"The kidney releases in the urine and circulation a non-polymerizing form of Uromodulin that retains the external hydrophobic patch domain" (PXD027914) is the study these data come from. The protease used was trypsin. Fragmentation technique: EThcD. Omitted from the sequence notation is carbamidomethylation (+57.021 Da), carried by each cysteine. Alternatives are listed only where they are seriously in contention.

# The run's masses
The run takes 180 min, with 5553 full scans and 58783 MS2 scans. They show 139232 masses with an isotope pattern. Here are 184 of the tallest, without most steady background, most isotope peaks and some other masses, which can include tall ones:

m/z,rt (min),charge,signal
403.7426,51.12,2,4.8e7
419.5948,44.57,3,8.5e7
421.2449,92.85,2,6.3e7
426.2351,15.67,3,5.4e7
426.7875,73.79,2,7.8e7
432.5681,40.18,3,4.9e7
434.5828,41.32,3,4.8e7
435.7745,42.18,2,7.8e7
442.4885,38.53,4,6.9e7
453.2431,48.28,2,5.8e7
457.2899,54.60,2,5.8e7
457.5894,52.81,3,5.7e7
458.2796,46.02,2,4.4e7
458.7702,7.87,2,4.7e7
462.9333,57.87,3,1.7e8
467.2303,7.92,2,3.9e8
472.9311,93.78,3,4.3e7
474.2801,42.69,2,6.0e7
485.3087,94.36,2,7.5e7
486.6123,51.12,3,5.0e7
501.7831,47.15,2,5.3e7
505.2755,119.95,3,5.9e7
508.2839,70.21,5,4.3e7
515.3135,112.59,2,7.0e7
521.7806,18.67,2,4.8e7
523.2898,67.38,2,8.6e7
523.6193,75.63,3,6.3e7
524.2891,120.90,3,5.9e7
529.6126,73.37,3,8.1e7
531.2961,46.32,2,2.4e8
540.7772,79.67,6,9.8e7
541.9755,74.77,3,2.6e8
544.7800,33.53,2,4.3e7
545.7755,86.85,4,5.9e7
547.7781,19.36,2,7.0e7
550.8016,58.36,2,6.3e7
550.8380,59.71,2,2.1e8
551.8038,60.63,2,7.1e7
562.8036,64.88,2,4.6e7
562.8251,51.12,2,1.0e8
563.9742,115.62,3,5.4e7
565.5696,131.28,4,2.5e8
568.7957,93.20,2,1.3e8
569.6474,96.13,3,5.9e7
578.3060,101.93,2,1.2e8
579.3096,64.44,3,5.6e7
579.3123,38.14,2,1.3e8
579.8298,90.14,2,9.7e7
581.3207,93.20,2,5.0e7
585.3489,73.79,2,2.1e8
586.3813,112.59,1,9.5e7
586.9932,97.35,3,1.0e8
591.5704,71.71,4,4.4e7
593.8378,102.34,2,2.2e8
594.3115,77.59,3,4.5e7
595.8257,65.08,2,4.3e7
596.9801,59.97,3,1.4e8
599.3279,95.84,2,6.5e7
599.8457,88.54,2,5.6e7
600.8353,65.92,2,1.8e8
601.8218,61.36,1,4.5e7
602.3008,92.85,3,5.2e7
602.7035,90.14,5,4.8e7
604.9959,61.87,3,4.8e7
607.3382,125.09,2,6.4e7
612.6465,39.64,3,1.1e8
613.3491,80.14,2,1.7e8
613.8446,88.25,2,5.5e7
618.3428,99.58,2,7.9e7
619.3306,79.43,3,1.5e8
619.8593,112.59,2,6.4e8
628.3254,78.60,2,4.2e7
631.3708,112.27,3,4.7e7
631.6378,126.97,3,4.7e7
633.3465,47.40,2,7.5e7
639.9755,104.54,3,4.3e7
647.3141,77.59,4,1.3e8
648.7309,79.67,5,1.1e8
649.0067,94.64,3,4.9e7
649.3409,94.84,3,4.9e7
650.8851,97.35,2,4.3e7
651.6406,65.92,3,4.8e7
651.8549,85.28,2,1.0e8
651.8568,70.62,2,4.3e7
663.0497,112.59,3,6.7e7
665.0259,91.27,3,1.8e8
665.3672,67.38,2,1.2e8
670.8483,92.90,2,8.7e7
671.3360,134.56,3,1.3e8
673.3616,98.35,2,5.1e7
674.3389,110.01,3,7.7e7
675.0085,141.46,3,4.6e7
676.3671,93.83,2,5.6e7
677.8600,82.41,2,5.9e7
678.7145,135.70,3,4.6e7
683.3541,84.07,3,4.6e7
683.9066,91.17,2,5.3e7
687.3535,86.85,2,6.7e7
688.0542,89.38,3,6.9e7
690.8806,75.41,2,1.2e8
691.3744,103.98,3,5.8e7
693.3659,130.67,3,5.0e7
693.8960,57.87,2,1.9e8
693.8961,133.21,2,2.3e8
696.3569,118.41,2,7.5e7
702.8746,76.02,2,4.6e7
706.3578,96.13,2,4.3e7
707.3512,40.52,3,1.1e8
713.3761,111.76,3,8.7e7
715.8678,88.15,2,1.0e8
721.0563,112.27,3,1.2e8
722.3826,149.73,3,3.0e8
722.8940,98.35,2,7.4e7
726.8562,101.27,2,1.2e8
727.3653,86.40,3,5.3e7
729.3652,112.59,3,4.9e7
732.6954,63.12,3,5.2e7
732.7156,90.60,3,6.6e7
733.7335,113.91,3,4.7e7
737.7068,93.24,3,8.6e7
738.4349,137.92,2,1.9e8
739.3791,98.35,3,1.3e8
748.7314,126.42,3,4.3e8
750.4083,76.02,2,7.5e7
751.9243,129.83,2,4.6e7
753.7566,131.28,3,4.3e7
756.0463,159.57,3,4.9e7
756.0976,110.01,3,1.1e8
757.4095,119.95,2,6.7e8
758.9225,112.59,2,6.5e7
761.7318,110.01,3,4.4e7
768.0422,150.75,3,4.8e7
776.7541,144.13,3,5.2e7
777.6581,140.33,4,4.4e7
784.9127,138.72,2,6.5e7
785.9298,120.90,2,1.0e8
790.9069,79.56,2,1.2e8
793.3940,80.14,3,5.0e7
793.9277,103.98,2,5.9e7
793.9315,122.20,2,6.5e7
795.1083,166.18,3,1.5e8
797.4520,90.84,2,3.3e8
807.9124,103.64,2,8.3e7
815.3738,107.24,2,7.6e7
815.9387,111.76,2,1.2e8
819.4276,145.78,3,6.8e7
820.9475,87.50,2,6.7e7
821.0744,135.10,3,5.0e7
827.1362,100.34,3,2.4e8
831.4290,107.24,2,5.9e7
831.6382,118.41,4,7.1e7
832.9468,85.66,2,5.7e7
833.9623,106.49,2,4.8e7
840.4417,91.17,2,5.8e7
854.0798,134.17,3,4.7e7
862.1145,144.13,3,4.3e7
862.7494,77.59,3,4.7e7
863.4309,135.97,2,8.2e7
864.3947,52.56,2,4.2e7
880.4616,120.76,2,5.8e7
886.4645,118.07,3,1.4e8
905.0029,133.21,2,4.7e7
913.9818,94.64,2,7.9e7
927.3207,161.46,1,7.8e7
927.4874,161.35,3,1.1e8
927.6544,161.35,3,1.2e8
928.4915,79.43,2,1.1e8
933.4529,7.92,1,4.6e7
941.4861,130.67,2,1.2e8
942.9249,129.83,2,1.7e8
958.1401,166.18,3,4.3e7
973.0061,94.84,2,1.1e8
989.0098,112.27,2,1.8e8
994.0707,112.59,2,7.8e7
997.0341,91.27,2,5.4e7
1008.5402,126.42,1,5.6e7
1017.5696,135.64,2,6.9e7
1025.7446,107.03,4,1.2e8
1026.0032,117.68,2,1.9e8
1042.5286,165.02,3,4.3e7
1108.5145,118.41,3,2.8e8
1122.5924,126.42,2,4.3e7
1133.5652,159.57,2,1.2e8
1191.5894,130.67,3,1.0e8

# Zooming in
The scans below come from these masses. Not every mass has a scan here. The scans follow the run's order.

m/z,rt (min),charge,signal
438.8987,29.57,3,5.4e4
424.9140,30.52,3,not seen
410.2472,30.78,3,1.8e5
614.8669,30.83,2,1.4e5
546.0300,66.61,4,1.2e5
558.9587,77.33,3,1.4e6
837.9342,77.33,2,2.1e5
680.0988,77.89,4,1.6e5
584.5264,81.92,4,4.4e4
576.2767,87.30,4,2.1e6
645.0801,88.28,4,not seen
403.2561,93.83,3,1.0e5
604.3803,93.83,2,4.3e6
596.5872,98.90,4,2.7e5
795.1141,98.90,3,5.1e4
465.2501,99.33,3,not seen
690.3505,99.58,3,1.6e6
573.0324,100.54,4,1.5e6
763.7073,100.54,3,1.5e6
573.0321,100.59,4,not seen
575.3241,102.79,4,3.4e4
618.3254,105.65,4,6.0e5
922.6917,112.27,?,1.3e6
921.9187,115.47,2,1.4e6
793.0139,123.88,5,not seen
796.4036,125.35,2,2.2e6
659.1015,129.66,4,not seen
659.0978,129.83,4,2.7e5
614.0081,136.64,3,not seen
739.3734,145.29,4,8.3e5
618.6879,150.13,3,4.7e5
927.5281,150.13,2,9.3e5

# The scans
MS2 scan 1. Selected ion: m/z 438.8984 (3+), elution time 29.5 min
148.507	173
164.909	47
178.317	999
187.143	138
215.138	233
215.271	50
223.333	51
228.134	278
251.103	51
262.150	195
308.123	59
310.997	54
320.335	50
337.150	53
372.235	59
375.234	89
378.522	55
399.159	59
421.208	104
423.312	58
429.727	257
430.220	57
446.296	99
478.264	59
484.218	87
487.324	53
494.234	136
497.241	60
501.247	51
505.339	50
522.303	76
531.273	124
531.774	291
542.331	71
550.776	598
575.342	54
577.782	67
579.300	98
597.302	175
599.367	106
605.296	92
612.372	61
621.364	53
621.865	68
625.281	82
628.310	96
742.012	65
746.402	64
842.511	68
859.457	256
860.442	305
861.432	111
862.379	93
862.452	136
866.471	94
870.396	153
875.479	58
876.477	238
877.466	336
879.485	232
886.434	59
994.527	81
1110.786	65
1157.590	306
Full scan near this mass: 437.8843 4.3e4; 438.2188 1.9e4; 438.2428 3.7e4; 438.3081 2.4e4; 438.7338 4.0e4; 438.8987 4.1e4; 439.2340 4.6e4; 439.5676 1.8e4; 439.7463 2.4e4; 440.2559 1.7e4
Likeliest peptide: TLLTEGHPQYR (fairly confident, 90%)
Explained peaks:
187.143	a2
215.138	b2
446.296	c4
494.234	y8^2
550.776	y9^2
575.342	c5
579.300	c10^2
866.471	c8
870.396	z7
994.527	c9
1157.590	c10

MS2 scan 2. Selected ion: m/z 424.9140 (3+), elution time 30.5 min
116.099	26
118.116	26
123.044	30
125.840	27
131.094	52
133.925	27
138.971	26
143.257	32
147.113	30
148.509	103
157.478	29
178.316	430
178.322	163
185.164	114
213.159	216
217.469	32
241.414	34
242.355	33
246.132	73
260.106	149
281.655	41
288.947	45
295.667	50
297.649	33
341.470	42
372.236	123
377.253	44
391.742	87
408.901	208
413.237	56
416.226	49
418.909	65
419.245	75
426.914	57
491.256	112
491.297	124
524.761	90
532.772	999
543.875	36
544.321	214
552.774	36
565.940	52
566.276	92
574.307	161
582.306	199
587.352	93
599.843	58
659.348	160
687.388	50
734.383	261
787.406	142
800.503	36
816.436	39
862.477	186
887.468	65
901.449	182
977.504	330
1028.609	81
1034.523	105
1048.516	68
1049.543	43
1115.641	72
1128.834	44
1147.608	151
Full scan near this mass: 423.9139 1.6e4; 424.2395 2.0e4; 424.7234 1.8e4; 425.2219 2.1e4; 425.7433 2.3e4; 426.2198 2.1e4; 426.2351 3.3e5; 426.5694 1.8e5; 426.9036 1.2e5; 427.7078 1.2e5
Likeliest peptide: QKIAELVTQSR (fairly confident, 90%)
Explained peaks:
246.132	z2
295.667	y5^2
391.742	b7^2
418.909	prec-H2O^3
419.245	prec-H2O^3 13C
491.256	y4
574.307	z5
587.352	c5
687.388	z6
816.436	z7
887.468	z8
1028.609	c9
1115.641	c10

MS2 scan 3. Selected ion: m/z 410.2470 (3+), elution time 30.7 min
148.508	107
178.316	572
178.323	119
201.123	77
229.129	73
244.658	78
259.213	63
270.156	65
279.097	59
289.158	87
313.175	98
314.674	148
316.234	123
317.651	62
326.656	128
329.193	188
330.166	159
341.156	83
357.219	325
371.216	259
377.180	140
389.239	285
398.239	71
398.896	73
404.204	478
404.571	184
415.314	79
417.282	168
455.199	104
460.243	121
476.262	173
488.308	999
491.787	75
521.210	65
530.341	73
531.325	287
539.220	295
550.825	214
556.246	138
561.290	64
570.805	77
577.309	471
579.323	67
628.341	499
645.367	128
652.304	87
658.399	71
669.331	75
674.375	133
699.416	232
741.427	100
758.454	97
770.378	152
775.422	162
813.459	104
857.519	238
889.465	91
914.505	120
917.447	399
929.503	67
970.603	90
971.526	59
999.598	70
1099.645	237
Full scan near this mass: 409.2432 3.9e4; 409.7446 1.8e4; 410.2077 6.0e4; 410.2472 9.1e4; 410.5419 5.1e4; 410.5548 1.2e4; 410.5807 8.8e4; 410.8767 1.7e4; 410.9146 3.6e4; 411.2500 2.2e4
Likeliest peptide: KLGTNNIVLEK (confident, 99%)
Explained peaks:
244.658	y4^2
259.213	c2
314.674	b6^2
316.234	c3
371.216	b7^2
389.239	y3
404.571	prec-NH3^3
417.282	c4
488.308	y4
531.325	c5
628.341	b6
645.367	c6
699.416	z6
741.427	b7
758.454	c7
813.459	z7
857.519	c8
914.505	z8
970.603	c9
971.526	z9
1099.645	c10

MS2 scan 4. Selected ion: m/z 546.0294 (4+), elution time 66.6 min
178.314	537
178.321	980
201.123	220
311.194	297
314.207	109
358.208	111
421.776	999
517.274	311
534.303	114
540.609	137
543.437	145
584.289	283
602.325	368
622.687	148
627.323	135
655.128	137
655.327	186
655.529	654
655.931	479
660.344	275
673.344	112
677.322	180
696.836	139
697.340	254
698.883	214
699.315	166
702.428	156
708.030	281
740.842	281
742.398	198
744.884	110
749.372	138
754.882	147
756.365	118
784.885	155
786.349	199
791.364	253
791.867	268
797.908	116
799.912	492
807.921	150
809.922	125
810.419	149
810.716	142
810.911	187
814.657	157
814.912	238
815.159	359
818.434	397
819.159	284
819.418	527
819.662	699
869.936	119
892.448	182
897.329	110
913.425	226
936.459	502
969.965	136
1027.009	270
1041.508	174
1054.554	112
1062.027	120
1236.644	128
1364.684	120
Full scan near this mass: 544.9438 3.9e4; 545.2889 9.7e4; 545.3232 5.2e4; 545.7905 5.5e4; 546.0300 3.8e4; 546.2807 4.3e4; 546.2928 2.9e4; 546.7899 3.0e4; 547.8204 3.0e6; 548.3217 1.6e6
Likeliest peptide: HRSADDSELSVHETFPLLK (confident, 99%)
Explained peaks:
311.194	c2
534.303	z9^2
584.289	c5
698.883	z12^2
699.315	c6
702.428	z6
740.842	c13^2
742.398	z13^2
786.349	c7
791.364	c14^2
791.867	c14^2 13C
799.912	z14^2
807.921	y14^2
913.425	c16^2
936.459	z17^2
969.965	c17^2

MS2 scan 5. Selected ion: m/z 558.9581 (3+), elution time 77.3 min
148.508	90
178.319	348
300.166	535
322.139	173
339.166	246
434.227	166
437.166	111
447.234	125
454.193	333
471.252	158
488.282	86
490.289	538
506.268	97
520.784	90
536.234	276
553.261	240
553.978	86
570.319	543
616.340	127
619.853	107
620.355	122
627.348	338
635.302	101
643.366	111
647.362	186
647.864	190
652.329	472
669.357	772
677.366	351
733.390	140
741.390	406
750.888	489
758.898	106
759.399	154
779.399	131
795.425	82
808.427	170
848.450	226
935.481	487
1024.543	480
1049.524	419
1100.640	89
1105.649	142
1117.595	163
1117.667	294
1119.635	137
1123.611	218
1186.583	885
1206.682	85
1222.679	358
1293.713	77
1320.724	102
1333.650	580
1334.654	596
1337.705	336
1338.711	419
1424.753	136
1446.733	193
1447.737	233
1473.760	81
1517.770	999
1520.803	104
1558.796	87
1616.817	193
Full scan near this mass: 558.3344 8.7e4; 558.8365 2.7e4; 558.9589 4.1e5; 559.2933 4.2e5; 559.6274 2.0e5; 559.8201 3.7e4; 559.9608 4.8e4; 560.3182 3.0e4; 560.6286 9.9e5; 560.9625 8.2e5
Likeliest peptide: TGYDVVVPSNHFLAR (confident, 99%)
Explained peaks:
322.139	b3
339.166	c3
437.166	b4
454.193	c4
471.252	y8^2
490.289	z4
506.268	y13^3
520.784	y9^2
536.234	b5
553.261	c5
570.319	y10^2
619.853	y11^2
620.355	y11^2 13C
627.348	z5
635.302	b6
643.366	y5
652.329	c6
669.357	z12^2
677.366	y12^2
741.390	z6
758.898	y13^2
759.399	y13^2 13C
779.399	z14^2
848.450	c8
935.481	c9
1024.543	z9
1049.524	c10
1123.611	z10
1186.583	c11
1222.679	z11
1333.650	c12
1334.654	c12 13C
1337.705	z12
1338.711	z12+H
1446.733	c13
1447.737	c13 13C
1517.770	c14
1558.796	z14+H

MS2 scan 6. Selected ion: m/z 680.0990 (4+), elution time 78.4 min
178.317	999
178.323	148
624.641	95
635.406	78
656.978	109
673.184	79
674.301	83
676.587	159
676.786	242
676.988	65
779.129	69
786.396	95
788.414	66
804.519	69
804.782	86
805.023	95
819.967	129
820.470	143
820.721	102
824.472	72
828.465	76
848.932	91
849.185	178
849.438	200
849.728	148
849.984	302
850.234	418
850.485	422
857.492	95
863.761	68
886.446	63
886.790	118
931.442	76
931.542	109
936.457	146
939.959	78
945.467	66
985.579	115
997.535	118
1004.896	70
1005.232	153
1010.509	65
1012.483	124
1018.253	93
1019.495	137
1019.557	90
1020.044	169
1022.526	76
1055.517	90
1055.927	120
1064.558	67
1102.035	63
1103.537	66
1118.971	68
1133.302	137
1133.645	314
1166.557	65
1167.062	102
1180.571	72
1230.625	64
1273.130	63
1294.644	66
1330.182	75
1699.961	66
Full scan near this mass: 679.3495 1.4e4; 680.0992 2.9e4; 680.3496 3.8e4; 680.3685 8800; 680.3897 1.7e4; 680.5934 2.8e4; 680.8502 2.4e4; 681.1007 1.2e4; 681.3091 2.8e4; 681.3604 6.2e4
Likeliest peptide: RRGEDIIDLSMGNPDGATPPHIVEK (fairly confident, 90%)
Explained peaks:
786.396	c14^2
857.492	c7
931.442	z18^2
1055.517	c20^2
1102.035	z21^2
1166.557	z22^2
1167.062	z22^2 13C
1180.571	c22^2
1273.130	z24^2
1294.644	c24^2

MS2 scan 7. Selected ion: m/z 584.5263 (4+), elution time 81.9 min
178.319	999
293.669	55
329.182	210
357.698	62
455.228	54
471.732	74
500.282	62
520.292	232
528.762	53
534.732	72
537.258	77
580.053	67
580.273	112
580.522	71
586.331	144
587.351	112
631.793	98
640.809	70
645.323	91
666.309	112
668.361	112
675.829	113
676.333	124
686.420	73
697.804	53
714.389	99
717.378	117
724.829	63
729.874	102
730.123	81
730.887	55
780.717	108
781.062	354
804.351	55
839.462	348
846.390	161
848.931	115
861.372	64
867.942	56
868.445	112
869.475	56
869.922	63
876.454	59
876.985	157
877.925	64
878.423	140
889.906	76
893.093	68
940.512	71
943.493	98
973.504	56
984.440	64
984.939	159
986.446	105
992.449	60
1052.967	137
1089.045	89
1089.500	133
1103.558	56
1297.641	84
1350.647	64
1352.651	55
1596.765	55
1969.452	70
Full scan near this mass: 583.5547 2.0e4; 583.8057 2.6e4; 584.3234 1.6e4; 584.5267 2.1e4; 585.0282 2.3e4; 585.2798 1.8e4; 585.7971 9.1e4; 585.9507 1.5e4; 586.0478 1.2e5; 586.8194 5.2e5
Likeliest peptide: ITHVFNVDM[Oxidation]PYDPESYVHR (confident, 99%)
Explained peaks:
455.228	b8-NH3^2
537.258	b9^2
580.273	prec-NH3^4
580.522	prec-NH3^4 13C
631.793	y10^2
645.323	z5
675.829	c11^2
676.333	c11^2 13C
724.829	b12^2
804.351	z13^2
846.390	c14^2
861.372	z14^2
889.906	c15^2
943.493	c8
984.440	z16^2
986.446	z8
992.449	y16^2
1052.967	z17^2
1089.500	c18^2
1350.647	c11

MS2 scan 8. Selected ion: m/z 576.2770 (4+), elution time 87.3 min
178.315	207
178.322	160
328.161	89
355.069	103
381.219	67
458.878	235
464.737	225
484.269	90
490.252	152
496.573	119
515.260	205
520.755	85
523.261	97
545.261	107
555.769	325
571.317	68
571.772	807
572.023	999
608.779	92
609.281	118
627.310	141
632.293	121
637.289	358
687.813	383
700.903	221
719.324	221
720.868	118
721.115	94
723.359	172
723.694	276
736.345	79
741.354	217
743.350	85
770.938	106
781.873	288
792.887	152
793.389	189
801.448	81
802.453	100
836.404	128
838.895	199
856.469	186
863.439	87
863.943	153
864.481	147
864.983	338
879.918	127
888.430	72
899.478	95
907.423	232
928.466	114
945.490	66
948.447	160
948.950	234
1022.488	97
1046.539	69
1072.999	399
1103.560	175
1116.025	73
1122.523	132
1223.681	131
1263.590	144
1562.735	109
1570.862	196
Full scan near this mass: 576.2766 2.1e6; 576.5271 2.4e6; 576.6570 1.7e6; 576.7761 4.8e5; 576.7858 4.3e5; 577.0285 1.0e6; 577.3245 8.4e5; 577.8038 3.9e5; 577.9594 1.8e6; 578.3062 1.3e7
Likeliest peptide: GWFHSSLLTGCAIDNHAPYR (confident, 99%)
Explained peaks:
458.878	y12^3
464.737	b8^2
490.252	z4
496.573	y13^3
515.260	b9^2
520.755	z9^2
545.261	c4
571.772	prec-H2O^4
572.023	prec-NH3^4
608.779	y10^2
609.281	y10^2 13C
627.310	z5
632.293	c5
637.289	y11^2
687.813	y12^2
719.324	c6
736.345	z13^2
741.354	z6
781.873	c14^2
792.887	z14^2
793.389	z14^2 13C
836.404	z15^2
838.895	c15^2
879.918	z16^2
907.423	c16^2
928.466	b8
945.490	c8
948.447	z17^2
948.950	z17^2 13C
1046.539	c9
1072.999	c19^2
1103.560	c10
1263.590	c11
1562.735	c14

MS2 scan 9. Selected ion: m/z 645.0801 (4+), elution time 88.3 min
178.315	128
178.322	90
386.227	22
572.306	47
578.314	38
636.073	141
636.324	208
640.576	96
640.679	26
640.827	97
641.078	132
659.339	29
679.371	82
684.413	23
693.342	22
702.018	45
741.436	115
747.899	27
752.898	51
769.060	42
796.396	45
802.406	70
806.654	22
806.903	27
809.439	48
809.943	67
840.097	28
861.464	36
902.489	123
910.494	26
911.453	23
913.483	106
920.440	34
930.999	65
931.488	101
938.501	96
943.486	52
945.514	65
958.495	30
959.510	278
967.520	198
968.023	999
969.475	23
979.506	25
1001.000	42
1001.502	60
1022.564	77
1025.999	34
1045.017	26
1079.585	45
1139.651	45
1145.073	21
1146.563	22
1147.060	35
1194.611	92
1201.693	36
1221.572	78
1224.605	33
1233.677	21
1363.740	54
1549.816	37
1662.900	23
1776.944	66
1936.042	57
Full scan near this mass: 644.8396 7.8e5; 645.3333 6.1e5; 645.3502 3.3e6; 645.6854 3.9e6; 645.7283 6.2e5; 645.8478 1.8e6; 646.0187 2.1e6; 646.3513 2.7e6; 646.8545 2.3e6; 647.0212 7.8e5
Likeliest peptide: ATTSISDYDIHYPQVLNNELRK (fairly confident, 90%)
Explained peaks:
578.314	c6
640.576	prec-H2O^4
640.827	prec-NH3^4
641.078	prec-NH3^4 13C
679.371	z11^2
693.342	c7
702.018	y17^3
747.899	z12^2
802.406	y20^3
911.453	c16^2
943.486	z15^2
1001.000	z16^2
1001.502	z16^2 13C
1146.563	c20^2
1147.060	c20^2 13C
1221.572	c11
1224.605	c21^2

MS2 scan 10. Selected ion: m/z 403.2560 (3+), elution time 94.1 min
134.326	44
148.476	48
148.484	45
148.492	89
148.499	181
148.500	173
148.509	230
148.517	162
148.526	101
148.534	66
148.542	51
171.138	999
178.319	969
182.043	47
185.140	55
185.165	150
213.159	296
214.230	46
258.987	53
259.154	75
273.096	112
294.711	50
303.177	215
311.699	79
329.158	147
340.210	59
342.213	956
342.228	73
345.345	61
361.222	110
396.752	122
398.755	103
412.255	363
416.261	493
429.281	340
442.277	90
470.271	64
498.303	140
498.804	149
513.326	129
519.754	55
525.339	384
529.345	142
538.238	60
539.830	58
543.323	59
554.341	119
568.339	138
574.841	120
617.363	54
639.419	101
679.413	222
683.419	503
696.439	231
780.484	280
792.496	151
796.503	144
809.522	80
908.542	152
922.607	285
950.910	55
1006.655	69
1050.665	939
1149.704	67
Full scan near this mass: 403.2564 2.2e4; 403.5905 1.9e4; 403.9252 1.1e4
Likeliest peptide: LVAQLPGLLQR (confident, 99%)
Explained peaks:
185.165	a2
213.159	b2
303.177	y2
342.213	y6^2
398.755	y7^2
412.255	b4
416.261	y3
429.281	c4
498.303	y9^2
498.804	y9^2 13C
513.326	z4
525.339	b5
529.345	y4
539.830	z10^2
639.419	c6
679.413	b7
683.419	y6
696.439	c7
780.484	z7
792.496	b8
796.503	y7
809.522	c8
908.542	z8
922.607	c9
1050.665	c10

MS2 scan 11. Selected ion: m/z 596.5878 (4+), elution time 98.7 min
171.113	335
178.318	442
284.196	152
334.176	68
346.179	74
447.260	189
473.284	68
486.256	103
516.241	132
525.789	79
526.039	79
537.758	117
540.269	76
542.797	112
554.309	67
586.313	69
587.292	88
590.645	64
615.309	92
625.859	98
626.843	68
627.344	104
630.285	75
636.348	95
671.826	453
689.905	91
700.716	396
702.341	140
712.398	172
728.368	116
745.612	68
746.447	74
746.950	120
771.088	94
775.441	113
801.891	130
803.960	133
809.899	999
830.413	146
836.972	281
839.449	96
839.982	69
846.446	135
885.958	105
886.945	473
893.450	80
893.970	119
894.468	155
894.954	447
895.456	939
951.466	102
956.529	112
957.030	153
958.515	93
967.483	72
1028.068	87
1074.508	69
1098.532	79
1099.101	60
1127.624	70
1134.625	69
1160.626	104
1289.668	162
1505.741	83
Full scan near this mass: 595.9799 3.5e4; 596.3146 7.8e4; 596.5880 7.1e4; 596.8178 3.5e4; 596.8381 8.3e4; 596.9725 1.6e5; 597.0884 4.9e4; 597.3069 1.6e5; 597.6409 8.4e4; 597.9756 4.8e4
Likeliest peptide: GLLPADQKPLAEKIDAAYAASLK (confident, 99%)
Explained peaks:
171.113	b2
284.196	b3
473.284	z5
486.256	internal EKID
525.789	y20^4
526.039	y20^4 13C
554.309	b16^3
625.859	c12^2
636.348	z6
689.905	c13^2
700.716	y20^3
712.398	c7
746.447	c14^2
746.950	c14^2 13C
803.960	c15^2
836.972	z16^2
893.450	z9
956.529	c18^2
957.030	c18^2 13C
958.515	z18^2
1099.101	z21^2
1127.624	c22^2
1134.625	z11

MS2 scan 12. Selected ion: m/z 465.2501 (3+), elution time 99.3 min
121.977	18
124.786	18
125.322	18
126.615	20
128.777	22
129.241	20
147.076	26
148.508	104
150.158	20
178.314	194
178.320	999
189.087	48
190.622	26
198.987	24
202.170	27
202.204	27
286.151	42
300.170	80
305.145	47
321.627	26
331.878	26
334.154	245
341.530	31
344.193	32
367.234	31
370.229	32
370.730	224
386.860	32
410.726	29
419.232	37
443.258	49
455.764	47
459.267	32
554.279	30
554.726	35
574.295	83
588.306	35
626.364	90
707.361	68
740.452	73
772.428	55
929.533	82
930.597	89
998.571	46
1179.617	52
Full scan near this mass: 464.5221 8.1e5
Likeliest peptide: SYETILLDVQGR (fairly confident, 90%)
Explained peaks:
344.193	y6^2
459.267	y4
574.295	y5
707.361	b6
998.571	z9
1179.617	c10

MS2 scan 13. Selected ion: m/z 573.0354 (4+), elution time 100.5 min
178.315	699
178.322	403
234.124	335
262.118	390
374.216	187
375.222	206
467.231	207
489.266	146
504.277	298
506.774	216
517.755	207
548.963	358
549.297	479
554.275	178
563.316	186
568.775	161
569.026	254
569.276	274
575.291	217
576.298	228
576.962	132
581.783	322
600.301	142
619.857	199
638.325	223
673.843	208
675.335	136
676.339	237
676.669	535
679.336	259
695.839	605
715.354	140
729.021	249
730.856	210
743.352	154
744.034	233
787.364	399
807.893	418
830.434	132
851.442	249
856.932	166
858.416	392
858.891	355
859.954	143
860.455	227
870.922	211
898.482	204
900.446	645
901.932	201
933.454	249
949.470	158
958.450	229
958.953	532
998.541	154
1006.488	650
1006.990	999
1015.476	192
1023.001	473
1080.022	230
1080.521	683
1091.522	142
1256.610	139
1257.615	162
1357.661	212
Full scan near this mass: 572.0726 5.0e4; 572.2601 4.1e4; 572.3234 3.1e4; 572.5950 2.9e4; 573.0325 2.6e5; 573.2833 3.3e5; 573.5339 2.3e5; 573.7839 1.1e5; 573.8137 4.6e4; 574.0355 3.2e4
Likeliest peptide: NFNWAHLDIAGTAWTSGGKDK (fairly confident, 90%)
Explained peaks:
234.124	a2
262.118	b2
374.216	z3
375.222	z3+H
467.231	z9^2
489.266	z5+H
504.277	y5
517.755	z10^2
554.275	y11^2
568.775	prec-NH3^4
569.026	prec-NH3^4 13C
569.276	prec-NH3^4 13C2
575.291	z6
576.298	z6+H
581.783	z12^2
600.301	c10^2
638.325	z13^2
675.335	y7-NH3
676.339	z7
679.336	c12^2
695.839	z14^2
787.364	c6
807.893	c14^2
858.416	c15^2
900.446	c7
901.932	c16^2
933.454	z9
949.470	y9
958.953	c18^2
1006.488	z19^2
1006.990	z19^2 13C
1015.476	c8
1023.001	c19^2
1080.022	z20^2
1080.521	c20^2
1091.522	z11
1256.610	c11
1257.615	c11 13C
1357.661	c12

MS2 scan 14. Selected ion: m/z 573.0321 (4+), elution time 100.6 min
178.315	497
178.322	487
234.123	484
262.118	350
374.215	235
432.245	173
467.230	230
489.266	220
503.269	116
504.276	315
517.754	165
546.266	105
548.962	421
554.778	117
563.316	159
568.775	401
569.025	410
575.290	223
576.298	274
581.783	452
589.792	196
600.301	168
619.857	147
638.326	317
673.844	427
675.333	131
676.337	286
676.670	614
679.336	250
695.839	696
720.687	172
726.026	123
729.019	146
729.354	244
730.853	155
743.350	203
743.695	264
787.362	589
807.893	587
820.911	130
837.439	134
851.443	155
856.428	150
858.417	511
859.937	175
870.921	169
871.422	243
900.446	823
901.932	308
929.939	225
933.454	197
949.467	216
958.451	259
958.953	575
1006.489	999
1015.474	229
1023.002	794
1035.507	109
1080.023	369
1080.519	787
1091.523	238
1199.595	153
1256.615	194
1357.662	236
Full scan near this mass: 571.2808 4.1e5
Same precursor as scan 13 and at about the same time. Recurring here: scan 13's z9^2, z10^2, z11, z12^2, z13^2, z14^2, z19^2 and z20^2.
Likeliest peptide: NFNWAHLDIAGTAWTSGGKDK (confident, 99%)
Explained peaks:
234.123	a2
262.118	b2
374.215	z3
432.245	z4+H
467.230	z9^2
489.266	z5+H
504.276	y5
517.754	z10^2
546.266	z11^2
568.775	prec-NH3^4
569.025	prec-NH3^4 13C
575.290	z6
576.298	z6+H
581.783	z12^2
589.792	y12^2
600.301	c10^2
638.326	z13^2
675.333	y7-NH3
676.337	z7
679.336	c12^2
695.839	z14^2
787.362	c6
807.893	c14^2
820.911	z16^2
856.428	z17^2
858.417	c15^2
900.446	c7
901.932	c16^2
933.454	z9
949.467	y9
958.953	c18^2
1006.489	z19^2
1015.474	c8
1023.002	c19^2
1035.507	z10+H
1080.023	z20^2
1080.519	c20^2
1091.523	z11
1199.595	c10
1256.615	c11
1357.662	c12

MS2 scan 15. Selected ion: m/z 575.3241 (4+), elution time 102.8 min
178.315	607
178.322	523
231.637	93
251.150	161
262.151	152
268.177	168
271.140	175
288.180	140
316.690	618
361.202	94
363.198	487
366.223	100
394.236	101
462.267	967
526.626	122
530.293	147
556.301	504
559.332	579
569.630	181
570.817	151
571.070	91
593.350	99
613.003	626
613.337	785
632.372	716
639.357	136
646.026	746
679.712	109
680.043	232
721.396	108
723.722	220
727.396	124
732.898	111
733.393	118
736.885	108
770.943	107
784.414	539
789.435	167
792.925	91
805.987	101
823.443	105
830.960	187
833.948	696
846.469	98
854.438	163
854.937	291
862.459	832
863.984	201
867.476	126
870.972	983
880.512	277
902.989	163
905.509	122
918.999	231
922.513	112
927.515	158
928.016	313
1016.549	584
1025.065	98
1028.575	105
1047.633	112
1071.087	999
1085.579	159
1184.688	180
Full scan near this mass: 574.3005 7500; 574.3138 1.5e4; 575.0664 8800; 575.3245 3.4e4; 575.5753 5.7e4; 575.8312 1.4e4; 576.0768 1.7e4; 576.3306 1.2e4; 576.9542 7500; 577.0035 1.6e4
Likeliest peptide: LHNISGVPVLHDGDLVGIVTSR (fairly confident, 90%)
Explained peaks:
231.637	y4^2
251.150	b2
262.151	y2
268.177	c2
288.180	y5^2
316.690	y6^2
361.202	b7^2
363.198	y3
366.223	y7^2
462.267	y4
526.626	y15^3
556.301	b16^3
559.332	z5
570.817	prec-H2O^4
571.070	prec-H2O^4 13C
613.003	b18^3
613.337	b18^3 13C
632.372	y6
639.357	c6
646.026	b19^3
679.712	b20^3
680.043	b20^3 13C
721.396	b7
723.722	z21^3
732.898	z14^2
733.393	z14^2 13C
784.414	b15^2
789.435	y15^2
792.925	c15^2
830.960	z16^2
833.948	b16^2
862.459	b17^2
867.476	y17^2
870.972	c17^2
902.989	z18^2
918.999	b18^2
927.515	c18^2
928.016	c18^2 13C
1016.549	z20^2
1047.633	c10
1071.087	c21^2
1184.688	c11

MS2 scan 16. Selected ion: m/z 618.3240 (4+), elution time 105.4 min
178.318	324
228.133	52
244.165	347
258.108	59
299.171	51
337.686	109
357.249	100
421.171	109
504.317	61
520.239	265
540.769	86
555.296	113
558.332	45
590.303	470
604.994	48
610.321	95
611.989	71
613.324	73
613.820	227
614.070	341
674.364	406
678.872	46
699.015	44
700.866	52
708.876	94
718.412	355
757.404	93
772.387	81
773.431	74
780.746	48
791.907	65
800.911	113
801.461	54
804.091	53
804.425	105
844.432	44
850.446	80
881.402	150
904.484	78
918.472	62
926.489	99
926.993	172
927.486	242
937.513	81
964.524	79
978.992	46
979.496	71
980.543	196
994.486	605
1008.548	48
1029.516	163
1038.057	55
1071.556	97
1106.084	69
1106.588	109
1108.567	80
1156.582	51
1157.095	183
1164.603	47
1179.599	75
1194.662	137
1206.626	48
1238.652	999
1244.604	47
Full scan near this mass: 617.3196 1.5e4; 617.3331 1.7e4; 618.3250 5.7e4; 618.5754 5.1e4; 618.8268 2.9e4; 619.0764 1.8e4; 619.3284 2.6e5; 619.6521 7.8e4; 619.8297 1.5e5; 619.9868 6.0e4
Likeliest peptide: DQHYGLLNLDGEPKPVYTALAR (fairly confident, 90%)
Explained peaks:
558.332	y10^2
613.820	prec-H2O^4
614.070	prec-NH3^4
700.866	z13^2
708.876	y13^2
757.404	z14^2
844.432	c7
978.992	c17^2
979.496	c17^2 13C
1029.516	c18^2
1071.556	c9
1106.084	z20^2
1106.588	z20^2 13C
1157.095	c21^2

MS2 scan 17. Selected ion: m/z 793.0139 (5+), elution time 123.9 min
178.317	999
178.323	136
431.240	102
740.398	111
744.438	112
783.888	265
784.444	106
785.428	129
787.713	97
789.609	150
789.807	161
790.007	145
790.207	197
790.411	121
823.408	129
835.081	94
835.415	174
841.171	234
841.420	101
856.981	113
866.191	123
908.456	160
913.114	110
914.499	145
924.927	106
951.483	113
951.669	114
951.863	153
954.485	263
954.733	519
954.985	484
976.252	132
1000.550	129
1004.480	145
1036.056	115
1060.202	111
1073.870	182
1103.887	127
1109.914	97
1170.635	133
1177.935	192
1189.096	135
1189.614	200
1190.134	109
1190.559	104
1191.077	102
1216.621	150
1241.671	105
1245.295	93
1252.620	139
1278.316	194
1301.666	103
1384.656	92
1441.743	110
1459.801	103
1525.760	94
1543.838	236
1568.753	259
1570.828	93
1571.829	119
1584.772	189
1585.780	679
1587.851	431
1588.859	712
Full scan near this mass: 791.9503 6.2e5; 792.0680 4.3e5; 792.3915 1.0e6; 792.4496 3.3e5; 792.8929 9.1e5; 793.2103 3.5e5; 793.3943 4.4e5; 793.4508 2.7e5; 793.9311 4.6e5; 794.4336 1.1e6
Likeliest peptide: LWNLVTQGAKPSFRPDKDFVNCMGALTGGQAVQQVK (fairly confident, 90%)
Explained peaks:
431.240	c3
744.438	c6
784.444	z7
789.609	prec-NH3^5
789.807	prec-NH3^5 13C
790.007	prec-NH3^5 13C2
790.207	prec-NH3^5 13C3
835.081	z23^3
835.415	z23^3 13C
856.981	c15^2
913.114	z25^3
914.499	y9
954.485	y18^2
954.985	y18^2 13C
1000.550	c9
1036.056	c18^2
1060.202	c29^3
1177.935	z33^3
1459.801	c13

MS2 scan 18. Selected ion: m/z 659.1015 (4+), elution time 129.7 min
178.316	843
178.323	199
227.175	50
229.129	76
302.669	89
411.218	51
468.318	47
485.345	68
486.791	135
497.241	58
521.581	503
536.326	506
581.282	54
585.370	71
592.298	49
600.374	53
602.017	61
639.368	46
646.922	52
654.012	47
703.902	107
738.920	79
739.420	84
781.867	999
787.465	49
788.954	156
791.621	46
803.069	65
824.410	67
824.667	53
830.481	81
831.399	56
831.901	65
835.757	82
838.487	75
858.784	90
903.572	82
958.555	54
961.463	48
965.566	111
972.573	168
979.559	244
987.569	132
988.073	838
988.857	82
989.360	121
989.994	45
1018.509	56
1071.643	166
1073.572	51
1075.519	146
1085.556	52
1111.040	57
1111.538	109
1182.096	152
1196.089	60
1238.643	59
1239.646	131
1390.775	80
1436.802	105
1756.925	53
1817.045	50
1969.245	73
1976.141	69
Likeliest peptide: LLAVADLYLVPNMNPDGAFHGHLR (fairly confident, 90%)
Explained peaks:
227.175	b2
411.218	z7^2
468.318	b5
485.345	c5
497.241	z9^2
521.581	y14^3
592.298	y16^3
600.374	c6
781.867	y14^2
803.069	y22^3
831.399	y15^2
831.901	y15^2 13C
961.463	z17^2
972.573	b9
1071.643	b10
1075.519	z19^2
1111.040	z20^2
1111.538	z20^2 13C
1182.096	c22^2
1196.089	z22^2
1238.643	c23^2
1756.925	c16

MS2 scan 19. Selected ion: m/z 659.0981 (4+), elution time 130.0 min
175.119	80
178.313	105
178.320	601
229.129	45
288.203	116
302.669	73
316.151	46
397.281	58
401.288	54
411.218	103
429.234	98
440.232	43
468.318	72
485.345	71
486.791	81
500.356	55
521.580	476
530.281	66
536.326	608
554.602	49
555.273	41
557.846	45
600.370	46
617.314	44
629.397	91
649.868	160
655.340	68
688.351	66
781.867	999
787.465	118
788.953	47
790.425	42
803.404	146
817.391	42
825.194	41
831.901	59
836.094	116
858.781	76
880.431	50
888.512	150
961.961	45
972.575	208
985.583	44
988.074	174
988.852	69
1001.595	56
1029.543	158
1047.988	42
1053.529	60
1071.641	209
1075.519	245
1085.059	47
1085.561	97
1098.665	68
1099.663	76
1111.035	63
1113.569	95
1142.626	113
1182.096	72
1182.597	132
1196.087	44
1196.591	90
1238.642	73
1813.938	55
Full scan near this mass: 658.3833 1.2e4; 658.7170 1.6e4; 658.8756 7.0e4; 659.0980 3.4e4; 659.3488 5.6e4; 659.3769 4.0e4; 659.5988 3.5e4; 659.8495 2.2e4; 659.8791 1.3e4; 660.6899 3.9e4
The same precursor as scan 18 and at about the same time. The peaks in common include that scan's c22^2, c23^2, y14^2, y14^3, z7^2, z19^2, z20^2 and z22^2.
Likeliest peptide: LLAVADLYLVPNMNPDGAFHGHLR (fairly confident, 90%)
Explained peaks:
175.119	y1
288.203	y2
397.281	b4
411.218	z7^2
468.318	b5
485.345	c5
521.580	y14^3
554.602	y15^3
600.370	c6
781.867	y14^2
972.575	b9
1071.641	b10
1075.519	z19^2
1085.059	c20^2
1085.561	c20^2 13C
1111.035	z20^2
1113.569	c21^2
1182.096	c22^2
1182.597	c22^2 13C
1196.087	z22^2
1196.591	z22^2 13C
1238.642	c23^2
1813.938	c17
Probably mixed in: SDLLTSAEVLLR, charge 2, m/z 658.88; its peaks: b3 316.151, y3 401.288, b4 429.234, y4 500.356, b5 530.281, b6 617.314, y5 629.397, b7 688.351, y7 787.465, b8 817.391, y8 888.512, y9 1001.595, b10 1029.543, b11 1142.626

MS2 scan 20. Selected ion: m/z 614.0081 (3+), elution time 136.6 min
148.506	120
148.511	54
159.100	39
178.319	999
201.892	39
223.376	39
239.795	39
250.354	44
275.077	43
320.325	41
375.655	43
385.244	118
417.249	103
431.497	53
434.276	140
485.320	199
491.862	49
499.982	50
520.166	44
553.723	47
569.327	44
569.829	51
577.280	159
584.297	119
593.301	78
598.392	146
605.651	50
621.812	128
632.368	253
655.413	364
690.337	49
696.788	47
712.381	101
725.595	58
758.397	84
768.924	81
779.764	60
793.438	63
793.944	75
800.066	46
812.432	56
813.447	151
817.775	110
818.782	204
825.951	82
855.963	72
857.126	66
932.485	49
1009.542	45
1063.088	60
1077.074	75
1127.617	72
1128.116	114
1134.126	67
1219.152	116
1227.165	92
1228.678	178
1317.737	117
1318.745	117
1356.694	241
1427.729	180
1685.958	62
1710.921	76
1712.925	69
Likeliest peptide: GFVICPPDVSLGPAIVAK (fairly confident, 90%)
Explained peaks:
417.249	b4
434.276	c4
485.320	z5
577.280	b5
593.301	c5-H
598.392	y6
632.368	y13^2
655.413	y7
712.381	y14^2
768.924	y15^2
1356.694	c13
1427.729	c14
1710.921	c17

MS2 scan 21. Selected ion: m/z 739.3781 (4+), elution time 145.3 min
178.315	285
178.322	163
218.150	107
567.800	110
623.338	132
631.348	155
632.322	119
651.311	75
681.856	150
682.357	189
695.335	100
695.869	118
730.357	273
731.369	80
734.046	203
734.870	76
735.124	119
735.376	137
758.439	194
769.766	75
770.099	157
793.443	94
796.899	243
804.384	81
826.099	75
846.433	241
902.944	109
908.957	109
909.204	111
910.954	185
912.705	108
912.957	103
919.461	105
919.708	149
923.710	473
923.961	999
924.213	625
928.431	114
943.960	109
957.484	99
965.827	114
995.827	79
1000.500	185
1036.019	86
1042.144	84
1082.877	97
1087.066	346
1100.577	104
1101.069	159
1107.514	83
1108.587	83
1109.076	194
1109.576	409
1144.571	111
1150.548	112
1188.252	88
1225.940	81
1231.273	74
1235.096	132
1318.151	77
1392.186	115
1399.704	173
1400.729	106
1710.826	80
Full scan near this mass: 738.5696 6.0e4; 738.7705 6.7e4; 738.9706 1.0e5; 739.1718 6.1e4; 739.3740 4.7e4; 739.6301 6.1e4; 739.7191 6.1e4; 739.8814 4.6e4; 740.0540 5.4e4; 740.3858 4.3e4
Likeliest peptide: RFAGIDVFDIEVDSESPQAFIDTVKR (fairly confident, 90%)
Explained peaks:
567.800	b10^2
623.338	z11^2
631.348	y11^2
632.322	b11^2
681.856	b12^2
682.357	b12^2 13C
695.869	y12^2
730.357	b13-H2O^2
731.369	z13^2
734.870	prec-H2O^4
735.124	prec-NH3^4
735.376	prec-NH3^4 13C
796.899	y14^2
846.433	y15^2
902.944	z16^2
910.954	y16^2
1235.096	c22^2
1318.151	z24^2
1399.704	y25^2
1710.826	c15

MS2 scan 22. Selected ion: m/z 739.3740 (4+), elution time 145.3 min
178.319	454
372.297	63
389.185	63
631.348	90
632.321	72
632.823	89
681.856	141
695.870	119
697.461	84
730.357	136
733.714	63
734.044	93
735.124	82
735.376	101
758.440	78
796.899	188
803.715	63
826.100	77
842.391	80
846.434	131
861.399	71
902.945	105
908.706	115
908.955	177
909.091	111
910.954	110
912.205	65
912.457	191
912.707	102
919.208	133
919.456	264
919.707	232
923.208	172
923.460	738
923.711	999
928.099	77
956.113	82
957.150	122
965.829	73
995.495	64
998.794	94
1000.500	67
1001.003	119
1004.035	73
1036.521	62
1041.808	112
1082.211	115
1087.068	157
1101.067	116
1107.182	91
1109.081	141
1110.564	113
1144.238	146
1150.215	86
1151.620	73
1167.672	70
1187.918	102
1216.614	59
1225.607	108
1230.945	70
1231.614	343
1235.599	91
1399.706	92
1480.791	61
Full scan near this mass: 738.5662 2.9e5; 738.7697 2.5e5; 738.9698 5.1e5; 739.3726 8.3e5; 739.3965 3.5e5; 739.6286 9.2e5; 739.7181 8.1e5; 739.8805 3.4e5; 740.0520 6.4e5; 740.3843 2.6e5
Same precursor as scan 21 and at about the same time. Recurring here: that scan's b12^2, y11^2, y12^2, y14^2, y15^2, y16^2, y25^2 and z16^2.
Likeliest peptide: RFAGIDVFDIEVDSESPQAFIDTVKR (tentative, 60%)
Explained peaks:
631.348	y11^2
632.321	b11^2
632.823	b11^2 13C
681.856	b12^2
695.870	y12^2
730.357	b13-H2O^2
735.124	prec-NH3^4
735.376	prec-NH3^4 13C
796.899	y14^2
846.434	y15^2
902.945	z16^2
910.954	y16^2
1151.620	c10
1399.706	y25^2

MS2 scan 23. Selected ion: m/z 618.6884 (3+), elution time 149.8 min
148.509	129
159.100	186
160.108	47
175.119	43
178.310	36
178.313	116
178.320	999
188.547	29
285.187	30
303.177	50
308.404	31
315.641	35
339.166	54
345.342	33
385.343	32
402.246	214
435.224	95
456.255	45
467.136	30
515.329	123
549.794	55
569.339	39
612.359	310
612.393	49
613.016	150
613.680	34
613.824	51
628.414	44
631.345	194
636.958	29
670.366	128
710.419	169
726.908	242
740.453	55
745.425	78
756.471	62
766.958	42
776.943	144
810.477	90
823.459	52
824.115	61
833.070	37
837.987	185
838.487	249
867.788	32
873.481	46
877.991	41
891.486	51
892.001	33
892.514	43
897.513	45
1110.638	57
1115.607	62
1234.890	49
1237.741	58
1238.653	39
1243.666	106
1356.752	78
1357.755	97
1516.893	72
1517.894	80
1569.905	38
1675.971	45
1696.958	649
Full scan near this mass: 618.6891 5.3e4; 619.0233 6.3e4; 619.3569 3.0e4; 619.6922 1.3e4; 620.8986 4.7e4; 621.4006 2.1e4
Likeliest peptide: YASLPVPQLEQLLVQR (confident, 99%)
Explained peaks:
159.100	z1
175.119	y1
303.177	y2
339.166	c3
402.246	y3
435.224	b4
515.329	y4
612.359	y10^2
612.393	z5
613.016	prec-NH3^3
628.414	y5
631.345	b6
710.419	y12^2
740.453	z6
745.425	c7
756.471	y6
766.958	y13^2
810.477	y14^2
837.987	z15^2
838.487	z15^2 13C
873.481	c8
1110.638	z9
1115.607	c10
1243.666	c11
1356.752	c12
1357.755	c12 13C
1516.893	z13
1517.894	z13+H
1675.971	z15+H
1696.958	c15

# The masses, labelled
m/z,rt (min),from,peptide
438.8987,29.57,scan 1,TLLTEGHPQYR
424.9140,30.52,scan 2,QKIAELVTQSR
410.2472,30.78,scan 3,KLGTNNIVLEK
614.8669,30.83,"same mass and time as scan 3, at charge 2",KLGTNNIVLEK
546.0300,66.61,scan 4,HRSADDSELSVHETFPLLK
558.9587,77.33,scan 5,TGYDVVVPSNHFLAR
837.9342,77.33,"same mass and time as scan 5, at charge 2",TGYDVVVPSNHFLAR
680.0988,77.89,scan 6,RRGEDIIDLSMGNPDGATPPHIVEK
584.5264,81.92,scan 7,ITHVFNVDM[Oxidation]PYDPESYVHR
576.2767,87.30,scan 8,GWFHSSLLTGCAIDNHAPYR
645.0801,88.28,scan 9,ATTSISDYDIHYPQVLNNELRK
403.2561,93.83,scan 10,LVAQLPGLLQR
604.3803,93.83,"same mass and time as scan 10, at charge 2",LVAQLPGLLQR
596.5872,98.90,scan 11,GLLPADQKPLAEKIDAAYAASLK
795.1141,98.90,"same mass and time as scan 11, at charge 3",GLLPADQKPLAEKIDAAYAASLK
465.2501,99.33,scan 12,SYETILLDVQGR
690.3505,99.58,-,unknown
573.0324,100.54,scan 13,NFNWAHLDIAGTAWTSGGKDK
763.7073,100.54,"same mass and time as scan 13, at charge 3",NFNWAHLDIAGTAWTSGGKDK
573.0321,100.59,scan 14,NFNWAHLDIAGTAWTSGGKDK
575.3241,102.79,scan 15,LHNISGVPVLHDGDLVGIVTSR
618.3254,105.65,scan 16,DQHYGLLNLDGEPKPVYTALAR
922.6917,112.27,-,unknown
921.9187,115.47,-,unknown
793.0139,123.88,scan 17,LWNLVTQGAKPSFRPDKDFVNCMGALTGGQAVQQVK
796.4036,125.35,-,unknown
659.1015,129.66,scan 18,LLAVADLYLVPNMNPDGAFHGHLR
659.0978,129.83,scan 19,LLAVADLYLVPNMNPDGAFHGHLR
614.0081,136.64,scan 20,GFVICPPDVSLGPAIVAK
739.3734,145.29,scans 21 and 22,RFAGIDVFDIEVDSESPQAFIDTVKR
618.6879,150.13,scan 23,YASLPVPQLEQLLVQR
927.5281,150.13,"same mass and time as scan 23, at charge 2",YASLPVPQLEQLLVQR